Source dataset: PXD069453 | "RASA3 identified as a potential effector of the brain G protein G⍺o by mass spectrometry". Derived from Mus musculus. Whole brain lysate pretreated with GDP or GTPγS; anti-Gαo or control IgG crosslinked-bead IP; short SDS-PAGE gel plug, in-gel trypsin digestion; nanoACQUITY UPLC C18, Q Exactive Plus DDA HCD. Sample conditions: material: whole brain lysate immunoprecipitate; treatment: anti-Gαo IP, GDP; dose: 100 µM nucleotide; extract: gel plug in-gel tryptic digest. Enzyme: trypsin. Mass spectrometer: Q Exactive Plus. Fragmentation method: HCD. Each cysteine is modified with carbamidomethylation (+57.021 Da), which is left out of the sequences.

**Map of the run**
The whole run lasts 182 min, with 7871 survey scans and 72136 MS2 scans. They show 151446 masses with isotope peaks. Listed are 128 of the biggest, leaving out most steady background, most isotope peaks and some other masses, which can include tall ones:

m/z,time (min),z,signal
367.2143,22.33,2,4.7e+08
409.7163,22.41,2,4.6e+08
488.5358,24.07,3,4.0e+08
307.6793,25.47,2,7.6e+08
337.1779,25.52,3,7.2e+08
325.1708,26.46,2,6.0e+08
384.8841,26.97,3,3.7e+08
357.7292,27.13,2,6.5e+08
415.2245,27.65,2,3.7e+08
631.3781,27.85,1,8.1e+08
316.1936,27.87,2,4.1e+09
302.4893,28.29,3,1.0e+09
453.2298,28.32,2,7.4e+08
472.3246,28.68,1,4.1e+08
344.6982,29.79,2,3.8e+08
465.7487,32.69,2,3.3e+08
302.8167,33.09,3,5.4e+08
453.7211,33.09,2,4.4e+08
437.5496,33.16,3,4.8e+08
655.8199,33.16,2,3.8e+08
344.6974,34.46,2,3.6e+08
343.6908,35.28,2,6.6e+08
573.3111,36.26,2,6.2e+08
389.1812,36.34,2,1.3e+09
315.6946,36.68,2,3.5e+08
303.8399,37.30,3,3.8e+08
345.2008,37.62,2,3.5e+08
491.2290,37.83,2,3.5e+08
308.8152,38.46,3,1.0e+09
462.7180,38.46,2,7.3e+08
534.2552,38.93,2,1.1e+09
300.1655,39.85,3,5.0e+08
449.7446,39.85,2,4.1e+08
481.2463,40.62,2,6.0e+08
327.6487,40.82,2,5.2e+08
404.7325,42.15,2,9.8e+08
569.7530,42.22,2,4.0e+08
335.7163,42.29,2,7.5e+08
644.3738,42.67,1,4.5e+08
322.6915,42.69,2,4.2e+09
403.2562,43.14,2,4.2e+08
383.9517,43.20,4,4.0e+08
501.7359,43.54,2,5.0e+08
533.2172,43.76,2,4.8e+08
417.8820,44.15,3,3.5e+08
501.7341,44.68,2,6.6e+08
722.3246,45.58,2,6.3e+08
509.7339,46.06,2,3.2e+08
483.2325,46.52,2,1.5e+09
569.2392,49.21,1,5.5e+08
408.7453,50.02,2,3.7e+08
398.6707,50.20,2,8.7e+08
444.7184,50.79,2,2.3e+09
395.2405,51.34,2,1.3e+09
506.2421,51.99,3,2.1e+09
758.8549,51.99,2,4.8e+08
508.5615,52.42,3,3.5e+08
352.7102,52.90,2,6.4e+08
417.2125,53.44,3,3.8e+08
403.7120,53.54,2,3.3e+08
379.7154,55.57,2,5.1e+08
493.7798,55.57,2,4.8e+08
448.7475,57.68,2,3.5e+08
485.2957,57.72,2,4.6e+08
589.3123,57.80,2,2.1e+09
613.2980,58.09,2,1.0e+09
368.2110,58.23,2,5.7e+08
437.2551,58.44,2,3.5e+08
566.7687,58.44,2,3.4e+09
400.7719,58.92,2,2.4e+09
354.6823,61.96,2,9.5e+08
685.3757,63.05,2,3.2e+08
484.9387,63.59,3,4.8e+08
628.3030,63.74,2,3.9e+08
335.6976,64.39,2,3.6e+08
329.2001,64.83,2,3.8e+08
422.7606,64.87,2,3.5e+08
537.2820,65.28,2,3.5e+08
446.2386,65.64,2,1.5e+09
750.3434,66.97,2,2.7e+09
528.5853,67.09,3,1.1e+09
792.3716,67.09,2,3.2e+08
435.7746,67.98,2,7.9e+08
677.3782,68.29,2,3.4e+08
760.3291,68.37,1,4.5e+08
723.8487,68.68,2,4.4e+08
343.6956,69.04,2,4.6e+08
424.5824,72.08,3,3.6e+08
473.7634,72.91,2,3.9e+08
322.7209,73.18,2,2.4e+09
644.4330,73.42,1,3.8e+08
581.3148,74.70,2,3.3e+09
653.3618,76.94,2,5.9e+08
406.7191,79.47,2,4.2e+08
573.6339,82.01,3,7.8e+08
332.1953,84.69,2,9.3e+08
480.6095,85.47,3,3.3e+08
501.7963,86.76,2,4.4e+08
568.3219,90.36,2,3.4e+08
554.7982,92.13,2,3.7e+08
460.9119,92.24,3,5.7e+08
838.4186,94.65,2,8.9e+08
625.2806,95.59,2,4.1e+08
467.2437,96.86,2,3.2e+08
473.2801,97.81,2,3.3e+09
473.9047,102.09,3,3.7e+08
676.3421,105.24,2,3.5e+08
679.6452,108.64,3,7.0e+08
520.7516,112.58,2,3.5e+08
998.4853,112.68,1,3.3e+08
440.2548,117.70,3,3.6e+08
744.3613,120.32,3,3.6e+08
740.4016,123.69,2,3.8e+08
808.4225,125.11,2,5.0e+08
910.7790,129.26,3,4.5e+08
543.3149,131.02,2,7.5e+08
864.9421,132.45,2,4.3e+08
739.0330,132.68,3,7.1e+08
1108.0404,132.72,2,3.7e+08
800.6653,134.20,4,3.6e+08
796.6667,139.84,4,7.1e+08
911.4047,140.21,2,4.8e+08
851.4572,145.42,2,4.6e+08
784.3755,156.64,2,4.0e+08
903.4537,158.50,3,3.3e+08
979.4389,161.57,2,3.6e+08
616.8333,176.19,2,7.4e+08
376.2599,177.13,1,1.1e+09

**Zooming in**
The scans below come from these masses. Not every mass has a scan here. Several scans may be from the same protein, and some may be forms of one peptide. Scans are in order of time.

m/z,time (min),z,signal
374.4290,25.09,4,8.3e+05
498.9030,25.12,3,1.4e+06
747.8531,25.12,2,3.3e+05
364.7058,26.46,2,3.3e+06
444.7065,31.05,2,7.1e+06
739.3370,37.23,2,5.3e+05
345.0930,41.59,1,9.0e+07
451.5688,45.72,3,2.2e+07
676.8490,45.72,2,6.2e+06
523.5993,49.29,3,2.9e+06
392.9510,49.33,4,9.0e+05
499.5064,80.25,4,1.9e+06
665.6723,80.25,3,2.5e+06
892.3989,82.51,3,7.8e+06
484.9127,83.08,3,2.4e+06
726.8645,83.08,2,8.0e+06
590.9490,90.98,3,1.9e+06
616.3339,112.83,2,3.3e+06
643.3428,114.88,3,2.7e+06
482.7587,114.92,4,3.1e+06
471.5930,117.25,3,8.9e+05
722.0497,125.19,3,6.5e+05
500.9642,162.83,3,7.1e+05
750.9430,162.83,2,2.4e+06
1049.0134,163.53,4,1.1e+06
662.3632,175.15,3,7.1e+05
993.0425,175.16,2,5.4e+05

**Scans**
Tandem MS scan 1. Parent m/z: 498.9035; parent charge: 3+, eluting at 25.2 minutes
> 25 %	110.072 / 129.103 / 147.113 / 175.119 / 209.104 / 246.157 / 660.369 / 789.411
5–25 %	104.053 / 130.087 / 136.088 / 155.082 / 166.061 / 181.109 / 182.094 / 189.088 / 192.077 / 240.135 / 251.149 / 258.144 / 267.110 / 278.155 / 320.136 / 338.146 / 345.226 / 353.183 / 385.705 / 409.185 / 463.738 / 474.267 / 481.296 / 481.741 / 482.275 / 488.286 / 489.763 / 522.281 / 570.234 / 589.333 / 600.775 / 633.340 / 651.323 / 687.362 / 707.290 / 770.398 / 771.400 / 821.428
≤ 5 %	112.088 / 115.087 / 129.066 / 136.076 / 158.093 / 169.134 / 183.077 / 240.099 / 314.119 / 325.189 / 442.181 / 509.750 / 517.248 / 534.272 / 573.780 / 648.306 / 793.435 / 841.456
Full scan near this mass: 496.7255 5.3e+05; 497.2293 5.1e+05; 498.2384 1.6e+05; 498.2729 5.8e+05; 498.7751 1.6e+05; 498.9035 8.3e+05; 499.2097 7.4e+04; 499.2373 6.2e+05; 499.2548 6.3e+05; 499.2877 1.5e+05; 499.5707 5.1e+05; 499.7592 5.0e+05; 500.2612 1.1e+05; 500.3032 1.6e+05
Identified fragments:
104.053 Imm-M
110.072 Imm-H
129.103 y1-18
130.087 y1-17
147.113 y1
182.094 b2-18
183.077 b2-17
278.155 y2
314.119 b3-17
385.705 y6^2+
442.181 b4-18
509.750 y8-17^2+
517.248 y4-17
534.272 y4
570.234 b5-18
573.780 y9-18^2+
633.340 y5
648.306 y10^2+
707.290 b6-18
770.398 y6
Proposed sequence: QAMEQHHVQQMK (prob. 99%)
From: Myosin phosphatase Rho-interacting protein (Mprip, Q5SWZ5)
Probable second peptide in the scan: AHEATLEAR, charge 2, m/z 499.26; its peaks: y1 175.119, b2 209.104, y2 246.157, b3 338.146, b4 409.185, y4 488.286, y5 589.333, y6 660.369, y7 789.411

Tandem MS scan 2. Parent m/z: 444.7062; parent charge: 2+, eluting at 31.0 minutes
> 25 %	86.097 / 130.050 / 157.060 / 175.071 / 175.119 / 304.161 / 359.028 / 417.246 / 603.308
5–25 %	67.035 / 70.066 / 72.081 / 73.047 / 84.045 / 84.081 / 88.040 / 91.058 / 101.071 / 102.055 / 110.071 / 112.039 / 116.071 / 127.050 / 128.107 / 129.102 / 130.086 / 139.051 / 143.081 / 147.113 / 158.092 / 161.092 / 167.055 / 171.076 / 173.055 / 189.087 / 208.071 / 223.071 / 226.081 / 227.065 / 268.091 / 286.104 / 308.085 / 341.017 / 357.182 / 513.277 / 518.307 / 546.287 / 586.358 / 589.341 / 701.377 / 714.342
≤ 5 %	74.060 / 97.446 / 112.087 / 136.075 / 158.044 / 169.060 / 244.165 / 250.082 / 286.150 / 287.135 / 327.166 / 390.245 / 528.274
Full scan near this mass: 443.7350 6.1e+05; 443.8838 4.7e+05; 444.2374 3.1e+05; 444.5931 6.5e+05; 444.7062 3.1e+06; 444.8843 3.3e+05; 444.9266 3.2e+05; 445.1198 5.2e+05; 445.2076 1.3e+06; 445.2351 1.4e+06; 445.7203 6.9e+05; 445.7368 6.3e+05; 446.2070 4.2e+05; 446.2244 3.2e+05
Identified fragments:
84.045 Imm-E-18
86.097 Imm-L/I
88.040 Imm-D
101.071 Imm-Q
102.055 Imm-E
112.087 Imm-R-17
130.050 a1
158.044 b1
158.092 y1-17
175.119 y1
268.091 b2-18
286.104 b2
286.150 y2-18
287.135 y2-17
304.161 y2
357.182 y6-18^2+
417.246 y3
528.274 y4-18
546.287 y4
603.308 y5
714.342 y6-17
Proposed sequence: [+42.0106]-DQGELER (prob. 90%)
From: Myosin-9 (Myh9, Q8VDD5)

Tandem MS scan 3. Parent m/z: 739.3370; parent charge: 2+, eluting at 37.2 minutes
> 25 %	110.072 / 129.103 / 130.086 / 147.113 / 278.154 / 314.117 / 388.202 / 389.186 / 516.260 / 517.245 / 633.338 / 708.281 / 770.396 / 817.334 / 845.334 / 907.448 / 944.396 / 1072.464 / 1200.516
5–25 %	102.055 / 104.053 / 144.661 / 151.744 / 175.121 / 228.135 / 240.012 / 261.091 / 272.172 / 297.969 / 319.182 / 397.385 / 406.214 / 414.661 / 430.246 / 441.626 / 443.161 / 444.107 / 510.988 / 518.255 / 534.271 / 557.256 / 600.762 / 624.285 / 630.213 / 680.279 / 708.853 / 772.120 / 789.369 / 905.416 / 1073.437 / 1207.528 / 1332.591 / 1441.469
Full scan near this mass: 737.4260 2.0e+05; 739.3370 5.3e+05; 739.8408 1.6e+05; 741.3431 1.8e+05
Relative to scan 1, the neutral mass is about 17.03 Da lighter. Shared peaks include scan 1's y1, y2, y4, y5 and y6.
Identified fragments:
102.055 Imm-E
104.053 Imm-M
110.072 Imm-H
129.103 y1-18
130.086 y1-17
147.113 y1
228.135 int(VQ)
261.091 int(ME)
278.154 y2
314.117 b3
388.202 y3-18
389.186 y3-17
406.214 y3
414.661 b7-17^2+
443.161 b4
516.260 y4-18
517.245 y4-17
518.255 y8^2+
534.271 y4
600.762 b10^2+
633.338 y5
680.279 a6
708.281 b6
770.396 y6
817.334 a7
845.334 b7
907.448 y7
944.396 b8
1072.464 b9
1200.516 b10
Proposed sequence: [-17.0265]-QAMEQHHVQQMK (prob. 99%)
From: Myosin phosphatase Rho-interacting protein (Mprip, Q5SWZ5)

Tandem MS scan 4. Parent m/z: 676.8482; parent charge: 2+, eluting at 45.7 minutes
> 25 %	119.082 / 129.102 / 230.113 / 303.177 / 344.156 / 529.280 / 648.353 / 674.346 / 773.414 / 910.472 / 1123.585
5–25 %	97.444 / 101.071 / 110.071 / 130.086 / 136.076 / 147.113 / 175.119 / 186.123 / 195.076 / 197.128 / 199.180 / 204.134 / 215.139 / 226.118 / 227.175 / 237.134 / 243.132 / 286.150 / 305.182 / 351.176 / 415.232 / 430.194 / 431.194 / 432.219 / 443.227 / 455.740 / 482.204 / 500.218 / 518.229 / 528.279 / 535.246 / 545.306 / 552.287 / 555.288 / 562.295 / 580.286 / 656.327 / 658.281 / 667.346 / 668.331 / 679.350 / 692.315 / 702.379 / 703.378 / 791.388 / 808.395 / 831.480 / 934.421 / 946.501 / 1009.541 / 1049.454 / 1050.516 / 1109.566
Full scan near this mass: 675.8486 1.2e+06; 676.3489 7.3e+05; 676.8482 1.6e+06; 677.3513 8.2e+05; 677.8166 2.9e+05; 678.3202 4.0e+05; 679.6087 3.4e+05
Identified fragments:
101.071 Imm-Q
110.071 Imm-H
175.119 y1
215.139 int(EI-28)
230.113 b2
237.134 int(VH)
243.132 int(EI)
286.150 y2-17
303.177 y2
344.156 b3
351.176 int(NVH)
415.232 a4
432.219 y3
443.227 b4
455.740 y7^2+
528.279 y4-17
545.306 y4
552.287 a5
562.295 y9^2+
580.286 b5
668.331 precursor-17^2+
674.346 y5
679.350 b6
773.414 y6
808.395 b7
910.472 y7
1009.541 y8
1050.516 b9
1123.585 y9
Proposed sequence: TQNVHVEIEQR (prob. 99%)
From: Myosin phosphatase Rho-interacting protein (Mprip, Q5SWZ5)

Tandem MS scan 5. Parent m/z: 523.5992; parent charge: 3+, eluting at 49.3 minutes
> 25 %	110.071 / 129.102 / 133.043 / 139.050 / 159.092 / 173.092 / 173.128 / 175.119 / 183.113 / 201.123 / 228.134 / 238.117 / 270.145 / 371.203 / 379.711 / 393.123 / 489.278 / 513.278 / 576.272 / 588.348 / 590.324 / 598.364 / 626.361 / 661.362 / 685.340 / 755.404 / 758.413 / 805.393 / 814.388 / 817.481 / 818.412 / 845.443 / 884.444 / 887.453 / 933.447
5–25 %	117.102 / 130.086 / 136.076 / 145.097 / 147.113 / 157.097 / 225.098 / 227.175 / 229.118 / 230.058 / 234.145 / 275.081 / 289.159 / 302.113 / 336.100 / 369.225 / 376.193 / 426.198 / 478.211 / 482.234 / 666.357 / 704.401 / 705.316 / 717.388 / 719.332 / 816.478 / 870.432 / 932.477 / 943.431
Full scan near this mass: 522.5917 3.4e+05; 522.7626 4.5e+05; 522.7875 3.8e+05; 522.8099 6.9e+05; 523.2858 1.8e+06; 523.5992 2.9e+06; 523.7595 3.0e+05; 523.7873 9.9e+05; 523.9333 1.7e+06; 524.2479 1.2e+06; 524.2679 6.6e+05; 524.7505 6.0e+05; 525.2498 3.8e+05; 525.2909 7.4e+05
Identified fragments:
110.071 Imm-H
129.102 y1-18
130.086 y1-17
147.113 y1
159.092 Imm-W
234.145 y2
371.203 y3
482.234 y4-17
513.278 b4
598.364 a5
626.361 b5
685.340 y5
755.404 b6
814.388 y6
884.444 b7
943.431 y7
Proposed sequence: VREQLEEWQHSK (prob. 99%)
From: Myosin phosphatase Rho-interacting protein (Mprip, Q5SWZ5)

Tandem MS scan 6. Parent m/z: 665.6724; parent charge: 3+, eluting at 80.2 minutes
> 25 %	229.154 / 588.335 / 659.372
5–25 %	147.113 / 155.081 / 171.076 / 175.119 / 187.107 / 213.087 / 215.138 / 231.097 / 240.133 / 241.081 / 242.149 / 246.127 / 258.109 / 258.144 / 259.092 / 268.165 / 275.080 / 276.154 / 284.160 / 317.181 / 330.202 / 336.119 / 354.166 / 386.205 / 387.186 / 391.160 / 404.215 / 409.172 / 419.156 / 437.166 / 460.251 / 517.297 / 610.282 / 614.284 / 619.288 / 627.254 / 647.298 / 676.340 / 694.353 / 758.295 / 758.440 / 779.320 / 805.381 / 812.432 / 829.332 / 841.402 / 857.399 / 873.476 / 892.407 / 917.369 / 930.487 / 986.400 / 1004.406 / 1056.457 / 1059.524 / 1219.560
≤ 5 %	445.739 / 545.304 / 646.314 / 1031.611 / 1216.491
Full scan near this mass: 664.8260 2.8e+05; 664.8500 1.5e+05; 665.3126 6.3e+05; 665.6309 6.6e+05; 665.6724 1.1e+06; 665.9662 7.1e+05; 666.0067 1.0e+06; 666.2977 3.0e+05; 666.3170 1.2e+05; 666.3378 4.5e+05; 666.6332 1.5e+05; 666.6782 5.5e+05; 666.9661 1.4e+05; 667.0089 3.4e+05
Identified fragments:
147.113 y1
231.097 a2
241.081 b2-18
242.149 int(LQ)
258.109 int(QE)
258.144 y2-18
259.092 b2
276.154 y2
354.166 b3-18
386.205 y3-18
387.186 y3-17
404.215 y3
517.297 y4
588.335 y5
610.282 b11-18^2+
619.288 b11^2+
659.372 y6
676.340 b6-18
694.353 b6
758.440 y7
805.381 b7-18
873.476 y8
930.487 y9
1059.524 y10
1219.560 b11-18
Proposed sequence: EELGHKELEGDVAALQEK (prob. 99%)
From: Myosin phosphatase Rho-interacting protein (Mprip, Q5SWZ5)

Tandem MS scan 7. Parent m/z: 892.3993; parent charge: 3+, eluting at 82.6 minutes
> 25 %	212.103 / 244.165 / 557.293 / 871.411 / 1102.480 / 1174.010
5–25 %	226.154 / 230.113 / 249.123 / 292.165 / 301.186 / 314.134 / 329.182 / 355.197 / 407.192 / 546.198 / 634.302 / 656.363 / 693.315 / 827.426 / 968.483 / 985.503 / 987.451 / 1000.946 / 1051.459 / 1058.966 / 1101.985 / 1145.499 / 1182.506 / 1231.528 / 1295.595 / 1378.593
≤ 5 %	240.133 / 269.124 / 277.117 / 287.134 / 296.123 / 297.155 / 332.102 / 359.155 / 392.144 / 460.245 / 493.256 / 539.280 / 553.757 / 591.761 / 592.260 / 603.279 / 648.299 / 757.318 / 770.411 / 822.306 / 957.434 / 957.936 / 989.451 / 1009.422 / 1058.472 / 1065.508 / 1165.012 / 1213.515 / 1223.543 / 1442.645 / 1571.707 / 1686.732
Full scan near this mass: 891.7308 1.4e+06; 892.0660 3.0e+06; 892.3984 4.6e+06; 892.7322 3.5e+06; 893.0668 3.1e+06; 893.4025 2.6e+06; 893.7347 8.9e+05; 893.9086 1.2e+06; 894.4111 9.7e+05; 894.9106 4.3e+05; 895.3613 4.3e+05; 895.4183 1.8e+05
Identified fragments:
212.103 b3-18
230.113 b3
287.134 y2-17
301.186 a4
329.182 b4
493.256 y8^2+
871.411 y15^2+
957.434 y17^2+
957.936 y17^2+ iso1
968.483 y8-17
985.503 y8
1000.946 y18^2+
1058.472 y19^2+
1058.966 y19^2+ iso1
1101.985 y20^2+
1145.499 y21^2+
1165.012 y22-18^2+
1174.010 y22^2+
1223.543 y23^2+
Proposed sequence: ASAVGSSDSGDPGCLEAEPGELERER (prob. 90%)
From: Myosin phosphatase Rho-interacting protein (Mprip, Q5SWZ5)

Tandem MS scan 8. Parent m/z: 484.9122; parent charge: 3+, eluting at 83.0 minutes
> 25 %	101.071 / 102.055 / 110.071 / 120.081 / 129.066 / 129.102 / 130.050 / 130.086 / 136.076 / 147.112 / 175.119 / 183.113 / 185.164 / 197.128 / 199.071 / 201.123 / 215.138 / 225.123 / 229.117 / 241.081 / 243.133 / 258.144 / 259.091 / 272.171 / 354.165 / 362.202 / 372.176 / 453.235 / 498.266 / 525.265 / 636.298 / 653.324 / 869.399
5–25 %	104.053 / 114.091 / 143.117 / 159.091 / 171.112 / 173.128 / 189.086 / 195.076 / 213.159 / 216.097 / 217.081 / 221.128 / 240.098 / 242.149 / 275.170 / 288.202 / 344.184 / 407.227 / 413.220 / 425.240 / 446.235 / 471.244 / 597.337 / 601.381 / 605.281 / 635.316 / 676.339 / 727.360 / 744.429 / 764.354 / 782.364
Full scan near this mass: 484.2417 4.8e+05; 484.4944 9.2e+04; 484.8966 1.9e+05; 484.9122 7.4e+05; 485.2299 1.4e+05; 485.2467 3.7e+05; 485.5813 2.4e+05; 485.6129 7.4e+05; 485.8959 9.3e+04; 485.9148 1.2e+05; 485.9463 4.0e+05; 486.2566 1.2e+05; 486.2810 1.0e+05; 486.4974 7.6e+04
Identified fragments:
101.071 Imm-Q
102.055 a1
129.102 y1-18
130.086 y1-17
136.076 Imm-Y
147.112 y1
173.128 int(LS-28)
183.113 int(LS-18)
185.164 int(VL-28)
189.086 int(SE-28)
199.071 int(SE-18)
201.123 int(LS)
213.159 int(VL)
215.138 a2
216.097 int(SQ)
217.081 int(SE)
225.123 b2-18
229.117 int(EV)
243.133 b2
258.144 y2-17
275.170 y2
344.184 a3
354.165 b3-18
362.202 y3
372.176 b3
453.235 b4-18
471.244 b4
525.265 y4
635.316 y5-18
636.298 y5-17
653.324 y5
764.354 y6-18
782.364 y6
869.399 y7
Proposed sequence: ELEVLSEQYSQK (prob. 99%)
From: Myosin phosphatase Rho-interacting protein (Mprip, Q5SWZ5)

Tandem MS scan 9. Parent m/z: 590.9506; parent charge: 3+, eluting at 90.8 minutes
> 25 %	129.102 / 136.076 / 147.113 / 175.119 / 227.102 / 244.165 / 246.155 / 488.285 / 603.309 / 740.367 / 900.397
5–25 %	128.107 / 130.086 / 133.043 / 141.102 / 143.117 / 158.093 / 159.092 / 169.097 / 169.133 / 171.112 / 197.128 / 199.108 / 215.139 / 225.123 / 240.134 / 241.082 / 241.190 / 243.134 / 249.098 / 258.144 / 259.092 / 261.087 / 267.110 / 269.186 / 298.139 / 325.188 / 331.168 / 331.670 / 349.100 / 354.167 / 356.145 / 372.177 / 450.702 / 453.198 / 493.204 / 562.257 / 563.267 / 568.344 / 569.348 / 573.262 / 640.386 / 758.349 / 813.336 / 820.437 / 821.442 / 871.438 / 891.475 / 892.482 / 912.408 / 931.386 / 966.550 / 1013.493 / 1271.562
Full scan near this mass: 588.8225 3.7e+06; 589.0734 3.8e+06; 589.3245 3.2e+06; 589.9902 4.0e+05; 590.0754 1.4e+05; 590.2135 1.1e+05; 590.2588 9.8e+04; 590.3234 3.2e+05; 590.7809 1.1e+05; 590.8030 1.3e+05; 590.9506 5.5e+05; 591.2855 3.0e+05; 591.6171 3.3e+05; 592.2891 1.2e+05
Identified fragments:
133.043 Imm-C(cam)
158.093 y1-17
175.119 y1
240.134 b2-18
246.155 y2
258.144 b2
354.167 int(Q[+0.9840]EL-18)
372.177 int(Q[+0.9840]EL)
450.702 y7^2+
488.285 y4
603.309 y5
740.367 y6
758.349 b6
871.438 b7
900.397 y7
1271.562 y10
Proposed sequence: KQ[+0.9840]ELEEICHDLEAR (prob. 98%)
From: Myosin-9 (Myh9, Q8VDD5)

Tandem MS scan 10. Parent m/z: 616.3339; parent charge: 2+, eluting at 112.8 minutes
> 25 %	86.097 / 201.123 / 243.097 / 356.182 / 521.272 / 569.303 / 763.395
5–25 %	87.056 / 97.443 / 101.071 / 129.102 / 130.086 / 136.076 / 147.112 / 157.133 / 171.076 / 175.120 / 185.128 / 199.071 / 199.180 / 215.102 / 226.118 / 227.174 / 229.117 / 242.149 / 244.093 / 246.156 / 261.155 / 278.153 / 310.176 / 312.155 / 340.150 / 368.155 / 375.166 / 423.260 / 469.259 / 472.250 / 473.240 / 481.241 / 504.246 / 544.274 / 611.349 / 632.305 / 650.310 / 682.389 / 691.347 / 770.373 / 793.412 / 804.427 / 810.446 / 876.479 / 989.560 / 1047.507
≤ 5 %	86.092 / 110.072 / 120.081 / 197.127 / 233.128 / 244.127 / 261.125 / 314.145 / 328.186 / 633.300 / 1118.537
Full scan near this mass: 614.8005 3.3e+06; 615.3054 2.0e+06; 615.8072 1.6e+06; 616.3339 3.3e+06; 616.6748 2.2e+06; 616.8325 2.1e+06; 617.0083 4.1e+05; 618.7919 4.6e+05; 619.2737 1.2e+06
Identified fragments:
86.097 Imm-L/I
87.056 Imm-N
129.102 y1-18
130.086 y1-17
136.076 Imm-Y
147.112 y1
199.180 int(LL-28)
201.123 int(DL-28)
215.102 a2
227.174 int(LL)
229.117 int(DL)
233.128 int(PY-28)
243.097 b2
244.127 y2-17
261.125 int(PY)
261.155 y2
328.186 a3
356.182 b3
375.166 int(PYN)
469.259 b4
504.246 y4-17
521.272 y4
632.305 y5-18
650.310 y5
763.395 y6
876.479 y7
989.560 y8
Proposed sequence: [+26.0157]-TDLLLEPYNK (prob. 85%)
From: Myosin-9 (Myh9, Q8VDD5)

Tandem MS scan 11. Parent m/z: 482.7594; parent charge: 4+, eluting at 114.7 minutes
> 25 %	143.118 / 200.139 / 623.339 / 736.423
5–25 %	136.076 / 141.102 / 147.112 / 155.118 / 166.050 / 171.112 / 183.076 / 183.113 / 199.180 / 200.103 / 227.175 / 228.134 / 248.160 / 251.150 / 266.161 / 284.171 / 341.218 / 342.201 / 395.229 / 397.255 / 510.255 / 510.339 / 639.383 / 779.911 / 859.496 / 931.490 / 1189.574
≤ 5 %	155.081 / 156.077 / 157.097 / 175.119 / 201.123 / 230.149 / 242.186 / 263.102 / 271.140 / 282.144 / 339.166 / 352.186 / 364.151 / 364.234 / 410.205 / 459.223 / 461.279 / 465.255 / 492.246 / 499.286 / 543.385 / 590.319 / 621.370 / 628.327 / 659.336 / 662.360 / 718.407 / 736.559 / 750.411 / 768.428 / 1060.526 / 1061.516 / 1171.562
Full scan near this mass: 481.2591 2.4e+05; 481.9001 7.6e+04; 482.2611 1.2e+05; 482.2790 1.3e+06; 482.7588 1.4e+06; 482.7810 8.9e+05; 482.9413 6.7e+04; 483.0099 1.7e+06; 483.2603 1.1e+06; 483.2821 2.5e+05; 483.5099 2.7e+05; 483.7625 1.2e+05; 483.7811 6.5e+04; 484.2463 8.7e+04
Identified fragments:
136.076 Imm-Y
147.112 y1
183.076 b2-17
200.103 b2
228.134 int(AVG)
266.161 y2-18
271.140 b3
284.171 y2
341.218 int(VGAL)
364.234 int(LLH)
397.255 y3
410.205 b5-17
510.339 y4
621.370 y5-18
639.383 y5
659.336 y10^2+
750.411 y6-18
768.428 y6
779.911 y13^2+
931.490 y7
1060.526 y8
1171.562 y9-18
1189.574 y9
Proposed sequence: AQAVGALKEEYEELLHK (prob. 99%)
From: Myosin phosphatase Rho-interacting protein (Mprip, Q5SWZ5)

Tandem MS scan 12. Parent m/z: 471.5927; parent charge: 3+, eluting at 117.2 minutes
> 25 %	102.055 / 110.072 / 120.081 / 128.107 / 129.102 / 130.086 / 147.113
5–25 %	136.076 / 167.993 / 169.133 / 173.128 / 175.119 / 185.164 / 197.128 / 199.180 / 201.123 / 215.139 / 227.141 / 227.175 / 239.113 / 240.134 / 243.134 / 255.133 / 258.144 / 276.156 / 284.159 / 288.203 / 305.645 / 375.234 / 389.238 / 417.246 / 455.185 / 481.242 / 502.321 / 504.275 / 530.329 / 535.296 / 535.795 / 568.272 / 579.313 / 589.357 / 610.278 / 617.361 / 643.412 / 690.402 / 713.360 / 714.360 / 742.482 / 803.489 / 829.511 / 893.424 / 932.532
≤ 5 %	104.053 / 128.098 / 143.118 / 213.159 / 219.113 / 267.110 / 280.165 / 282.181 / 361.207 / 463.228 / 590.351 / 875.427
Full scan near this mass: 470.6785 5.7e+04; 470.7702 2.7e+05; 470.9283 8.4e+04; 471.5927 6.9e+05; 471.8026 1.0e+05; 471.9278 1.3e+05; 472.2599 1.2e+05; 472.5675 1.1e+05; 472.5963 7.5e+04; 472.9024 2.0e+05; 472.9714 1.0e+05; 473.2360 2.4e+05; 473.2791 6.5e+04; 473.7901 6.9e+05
Identified fragments:
102.055 Imm-E
110.072 Imm-H
128.107 a1
129.102 y1-18
130.086 y1-17
147.113 y1
173.128 int(SL-28)
199.180 int(LL-28)
201.123 int(SL)
215.139 a2
227.175 int(LL)
239.113 int(TH)
243.134 b2
258.144 y2-18
267.110 int(HE)
276.156 y2
305.645 b5^2+
389.238 y3
455.185 int(STHE)
463.228 b4-18
481.242 b4
502.321 y4
535.296 y9^2+
535.795 y9^2+ iso1
589.357 y5
610.278 b5
690.402 y6
803.489 y7
893.424 b8-18
932.532 y8
Proposed sequence: [+42.0106]-LSTHELTSLLEK (prob. 90%)
From: Myosin phosphatase Rho-interacting protein (Mprip, Q5SWZ5)

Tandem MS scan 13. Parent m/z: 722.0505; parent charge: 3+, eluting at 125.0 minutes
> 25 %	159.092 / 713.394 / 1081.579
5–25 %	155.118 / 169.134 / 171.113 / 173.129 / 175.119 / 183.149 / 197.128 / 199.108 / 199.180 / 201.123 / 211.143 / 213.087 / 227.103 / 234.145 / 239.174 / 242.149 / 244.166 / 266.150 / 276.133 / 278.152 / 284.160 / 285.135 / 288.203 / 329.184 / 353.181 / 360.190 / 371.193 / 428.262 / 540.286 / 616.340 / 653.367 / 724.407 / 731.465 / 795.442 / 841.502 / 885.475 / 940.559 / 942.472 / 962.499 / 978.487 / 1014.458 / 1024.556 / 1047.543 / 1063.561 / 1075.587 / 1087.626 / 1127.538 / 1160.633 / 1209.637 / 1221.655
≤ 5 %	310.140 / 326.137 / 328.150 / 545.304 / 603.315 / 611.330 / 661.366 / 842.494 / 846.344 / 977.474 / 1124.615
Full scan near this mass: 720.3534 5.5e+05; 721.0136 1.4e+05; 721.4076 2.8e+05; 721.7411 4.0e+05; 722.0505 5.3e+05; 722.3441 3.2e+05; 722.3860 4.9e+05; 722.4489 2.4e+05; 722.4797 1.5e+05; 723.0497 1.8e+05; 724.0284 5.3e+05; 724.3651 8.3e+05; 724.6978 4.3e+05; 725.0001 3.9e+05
Identified fragments:
266.150 b2-18
284.160 b2
353.181 b3-18
371.193 b3
540.286 y4
653.367 y5
724.407 y6
795.442 y7
1024.556 y9
1063.561 y10-18
1081.579 y10
1209.637 y11
Proposed sequence: [+42.0106]-LQSIQETLQGTQAALQQHK (prob. 85%)
From: Myosin phosphatase Rho-interacting protein (Mprip, Q5SWZ5)

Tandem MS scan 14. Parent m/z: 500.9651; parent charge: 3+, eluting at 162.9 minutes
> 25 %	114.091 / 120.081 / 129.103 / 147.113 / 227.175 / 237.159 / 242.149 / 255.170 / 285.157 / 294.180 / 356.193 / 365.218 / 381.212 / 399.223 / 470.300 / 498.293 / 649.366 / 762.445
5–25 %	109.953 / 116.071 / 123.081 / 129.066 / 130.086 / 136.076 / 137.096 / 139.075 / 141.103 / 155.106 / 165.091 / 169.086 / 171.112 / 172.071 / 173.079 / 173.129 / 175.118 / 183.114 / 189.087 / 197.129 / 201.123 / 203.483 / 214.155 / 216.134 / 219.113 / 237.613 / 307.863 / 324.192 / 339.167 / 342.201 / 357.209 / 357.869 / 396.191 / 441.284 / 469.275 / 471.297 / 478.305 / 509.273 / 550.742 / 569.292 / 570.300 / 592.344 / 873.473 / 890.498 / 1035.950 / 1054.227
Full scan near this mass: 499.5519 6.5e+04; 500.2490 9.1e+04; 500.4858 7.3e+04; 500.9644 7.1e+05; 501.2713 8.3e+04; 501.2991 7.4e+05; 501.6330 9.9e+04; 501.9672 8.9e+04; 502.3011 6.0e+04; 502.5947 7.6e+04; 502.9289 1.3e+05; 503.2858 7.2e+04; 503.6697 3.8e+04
Identified fragments:
114.091 a1
120.081 Imm-F
129.103 y1-18
130.086 y1-17
147.113 y1
171.112 int(LG)
172.071 int(GN)
173.129 int(IS-28)
183.114 y3^2+
201.123 int(IS)
214.155 int(LQ-28)
219.113 int(AF)
227.175 a2
237.159 b2-18
242.149 int(LQ)
255.170 b2
285.157 int(LGN)
294.180 y2
324.192 b3-18
342.201 b3
356.193 int(GNIA)
365.218 y3
381.212 b4-18
399.223 b4
470.300 a5
478.305 y4
498.293 b5
592.344 y5
649.366 y6
762.445 y7
873.473 y8-17
Proposed sequence: [+42.0106]-VISGVLQLGNIAFK (prob. 90%)
From: Myosin-9 (Myh9, Q8VDD5)

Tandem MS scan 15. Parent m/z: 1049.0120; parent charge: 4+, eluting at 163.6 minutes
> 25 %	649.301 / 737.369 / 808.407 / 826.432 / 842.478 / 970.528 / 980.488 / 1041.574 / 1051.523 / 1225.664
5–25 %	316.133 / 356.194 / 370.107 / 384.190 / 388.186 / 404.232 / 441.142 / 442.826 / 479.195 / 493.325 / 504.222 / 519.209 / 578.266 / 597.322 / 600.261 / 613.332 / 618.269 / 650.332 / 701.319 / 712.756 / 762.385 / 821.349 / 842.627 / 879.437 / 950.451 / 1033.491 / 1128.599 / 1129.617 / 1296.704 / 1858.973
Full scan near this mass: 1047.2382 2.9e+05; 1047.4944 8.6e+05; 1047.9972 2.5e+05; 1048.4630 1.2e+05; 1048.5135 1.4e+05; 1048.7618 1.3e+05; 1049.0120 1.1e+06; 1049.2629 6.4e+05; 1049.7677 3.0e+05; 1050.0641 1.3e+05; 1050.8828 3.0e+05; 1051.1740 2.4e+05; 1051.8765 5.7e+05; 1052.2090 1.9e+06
Identified fragments:
384.190 int(PSAGA)
404.232 y3
519.209 b5
597.322 int(PLKEE)
600.261 b6-18
613.332 y12^2+
618.269 b6
808.407 y23^3+
842.478 y7
970.528 y9
1033.491 b10-17
1041.574 y10
1128.599 y11
1225.664 y12
1296.704 y13
Proposed sequence: NTTSDVYGVLCELTQSGEWPLKEESAAPSAGAPVEIWAK selected as M+2 (prob. 85%)
From: Myosin phosphatase Rho-interacting protein (Mprip, Q5SWZ5)

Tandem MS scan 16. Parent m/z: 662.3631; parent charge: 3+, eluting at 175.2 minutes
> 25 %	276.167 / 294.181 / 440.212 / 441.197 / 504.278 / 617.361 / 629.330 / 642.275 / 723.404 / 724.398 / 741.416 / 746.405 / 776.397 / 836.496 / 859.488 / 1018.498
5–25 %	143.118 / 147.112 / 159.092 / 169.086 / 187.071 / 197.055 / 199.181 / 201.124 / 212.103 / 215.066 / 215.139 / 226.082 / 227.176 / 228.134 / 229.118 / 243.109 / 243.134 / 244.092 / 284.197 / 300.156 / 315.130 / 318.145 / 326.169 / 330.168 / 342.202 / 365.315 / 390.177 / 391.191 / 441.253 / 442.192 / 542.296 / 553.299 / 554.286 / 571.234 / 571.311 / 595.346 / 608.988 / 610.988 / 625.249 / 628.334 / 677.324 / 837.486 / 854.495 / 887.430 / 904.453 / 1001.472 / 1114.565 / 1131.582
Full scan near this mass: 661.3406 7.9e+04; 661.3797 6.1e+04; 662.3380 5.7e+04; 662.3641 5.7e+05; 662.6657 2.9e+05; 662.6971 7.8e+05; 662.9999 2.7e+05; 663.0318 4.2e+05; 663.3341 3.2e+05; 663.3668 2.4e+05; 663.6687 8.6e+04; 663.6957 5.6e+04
Identified fragments:
147.112 y1
199.181 int(LL-28)
201.124 int(LD-28)
212.103 b2-18
215.139 int(TL)
227.176 int(LL)
228.134 int(IN)
229.118 int(LD)
243.109 int(NQ)
284.197 int(LLG)
294.181 y2
326.169 b3-17
330.168 int(TLD)
342.202 int(LDL)
390.177 int(NQF)
440.212 b4-18
441.197 b4-17
441.253 y3
542.296 y4
553.299 b5-18
554.286 b5-17
571.311 b5
629.330 y5
723.404 b7-18
741.416 b7
776.397 y6
854.495 b8
887.430 y7-17
904.453 y7
1001.472 y8-17
1018.498 y8
1114.565 y9-17
1131.582 y9
Proposed sequence: QTLDLLGLINQFSTFFK (prob. 99%)
From: G-protein coupled receptor 37-like 1 (Gpr37l1, Q99JG2)

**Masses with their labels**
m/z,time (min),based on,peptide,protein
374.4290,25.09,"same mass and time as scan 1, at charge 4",QAMEQHHVQQMK,Mprip
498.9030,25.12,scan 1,QAMEQHHVQQMK,Mprip
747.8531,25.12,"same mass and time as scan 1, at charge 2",QAMEQHHVQQMK,Mprip
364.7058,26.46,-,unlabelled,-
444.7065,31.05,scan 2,[+42.0106]-DQGELER,Myh9
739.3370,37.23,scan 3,[-17.0265]-QAMEQHHVQQMK,Mprip
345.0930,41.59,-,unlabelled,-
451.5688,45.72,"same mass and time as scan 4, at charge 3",TQNVHVEIEQR,Mprip
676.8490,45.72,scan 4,TQNVHVEIEQR,Mprip
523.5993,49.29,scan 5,VREQLEEWQHSK,Mprip
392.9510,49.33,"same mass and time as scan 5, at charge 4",VREQLEEWQHSK,Mprip
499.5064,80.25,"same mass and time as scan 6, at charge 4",EELGHKELEGDVAALQEK,Mprip
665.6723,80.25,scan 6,EELGHKELEGDVAALQEK,Mprip
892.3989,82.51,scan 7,ASAVGSSDSGDPGCLEAEPGELERER,Mprip
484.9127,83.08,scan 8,ELEVLSEQYSQK,Mprip
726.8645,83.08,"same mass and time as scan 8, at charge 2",ELEVLSEQYSQK,Mprip
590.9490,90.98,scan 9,KQ[+0.9840]ELEEICHDLEAR,Myh9
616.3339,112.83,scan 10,[+26.0157]-TDLLLEPYNK,Myh9
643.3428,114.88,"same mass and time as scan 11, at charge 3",AQAVGALKEEYEELLHK,Mprip
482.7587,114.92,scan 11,AQAVGALKEEYEELLHK,Mprip
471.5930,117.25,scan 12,[+42.0106]-LSTHELTSLLEK,Mprip
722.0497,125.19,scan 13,[+42.0106]-LQSIQETLQGTQAALQQHK,Mprip
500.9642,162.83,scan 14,[+42.0106]-VISGVLQLGNIAFK,Myh9
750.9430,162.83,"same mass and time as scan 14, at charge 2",[+42.0106]-VISGVLQLGNIAFK,Myh9
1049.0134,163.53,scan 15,NTTSDVYGVLCELTQSGEWPLKEESAAPSAGAPVEIWAK selected as M+2,Mprip
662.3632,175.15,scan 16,QTLDLLGLINQFSTFFK,Gpr37l1
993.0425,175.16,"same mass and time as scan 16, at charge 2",QTLDLLGLINQFSTFFK,Gpr37l1

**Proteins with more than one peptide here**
- Scans 1, 3, 4, 5, 6, 7, 8, 11, 12, 13 and 15: 10 peptides of Myosin phosphatase Rho-interacting protein (Mprip, Q5SWZ5). These scans cover residues 522-547, 592-602, 633-644, 779-790, 1425-1463, 1529-1547, 1724-1740, 1828-1839, 1926-1943 and 2050-2061 of its 2269 residues.
- Scans 2, 9, 10 and 14: 4 peptides of Myosin-9 (Myh9, Q8VDD5). These scans cover residues 203-209, 290-299, 342-355 and 910-923 of its 1960 residues.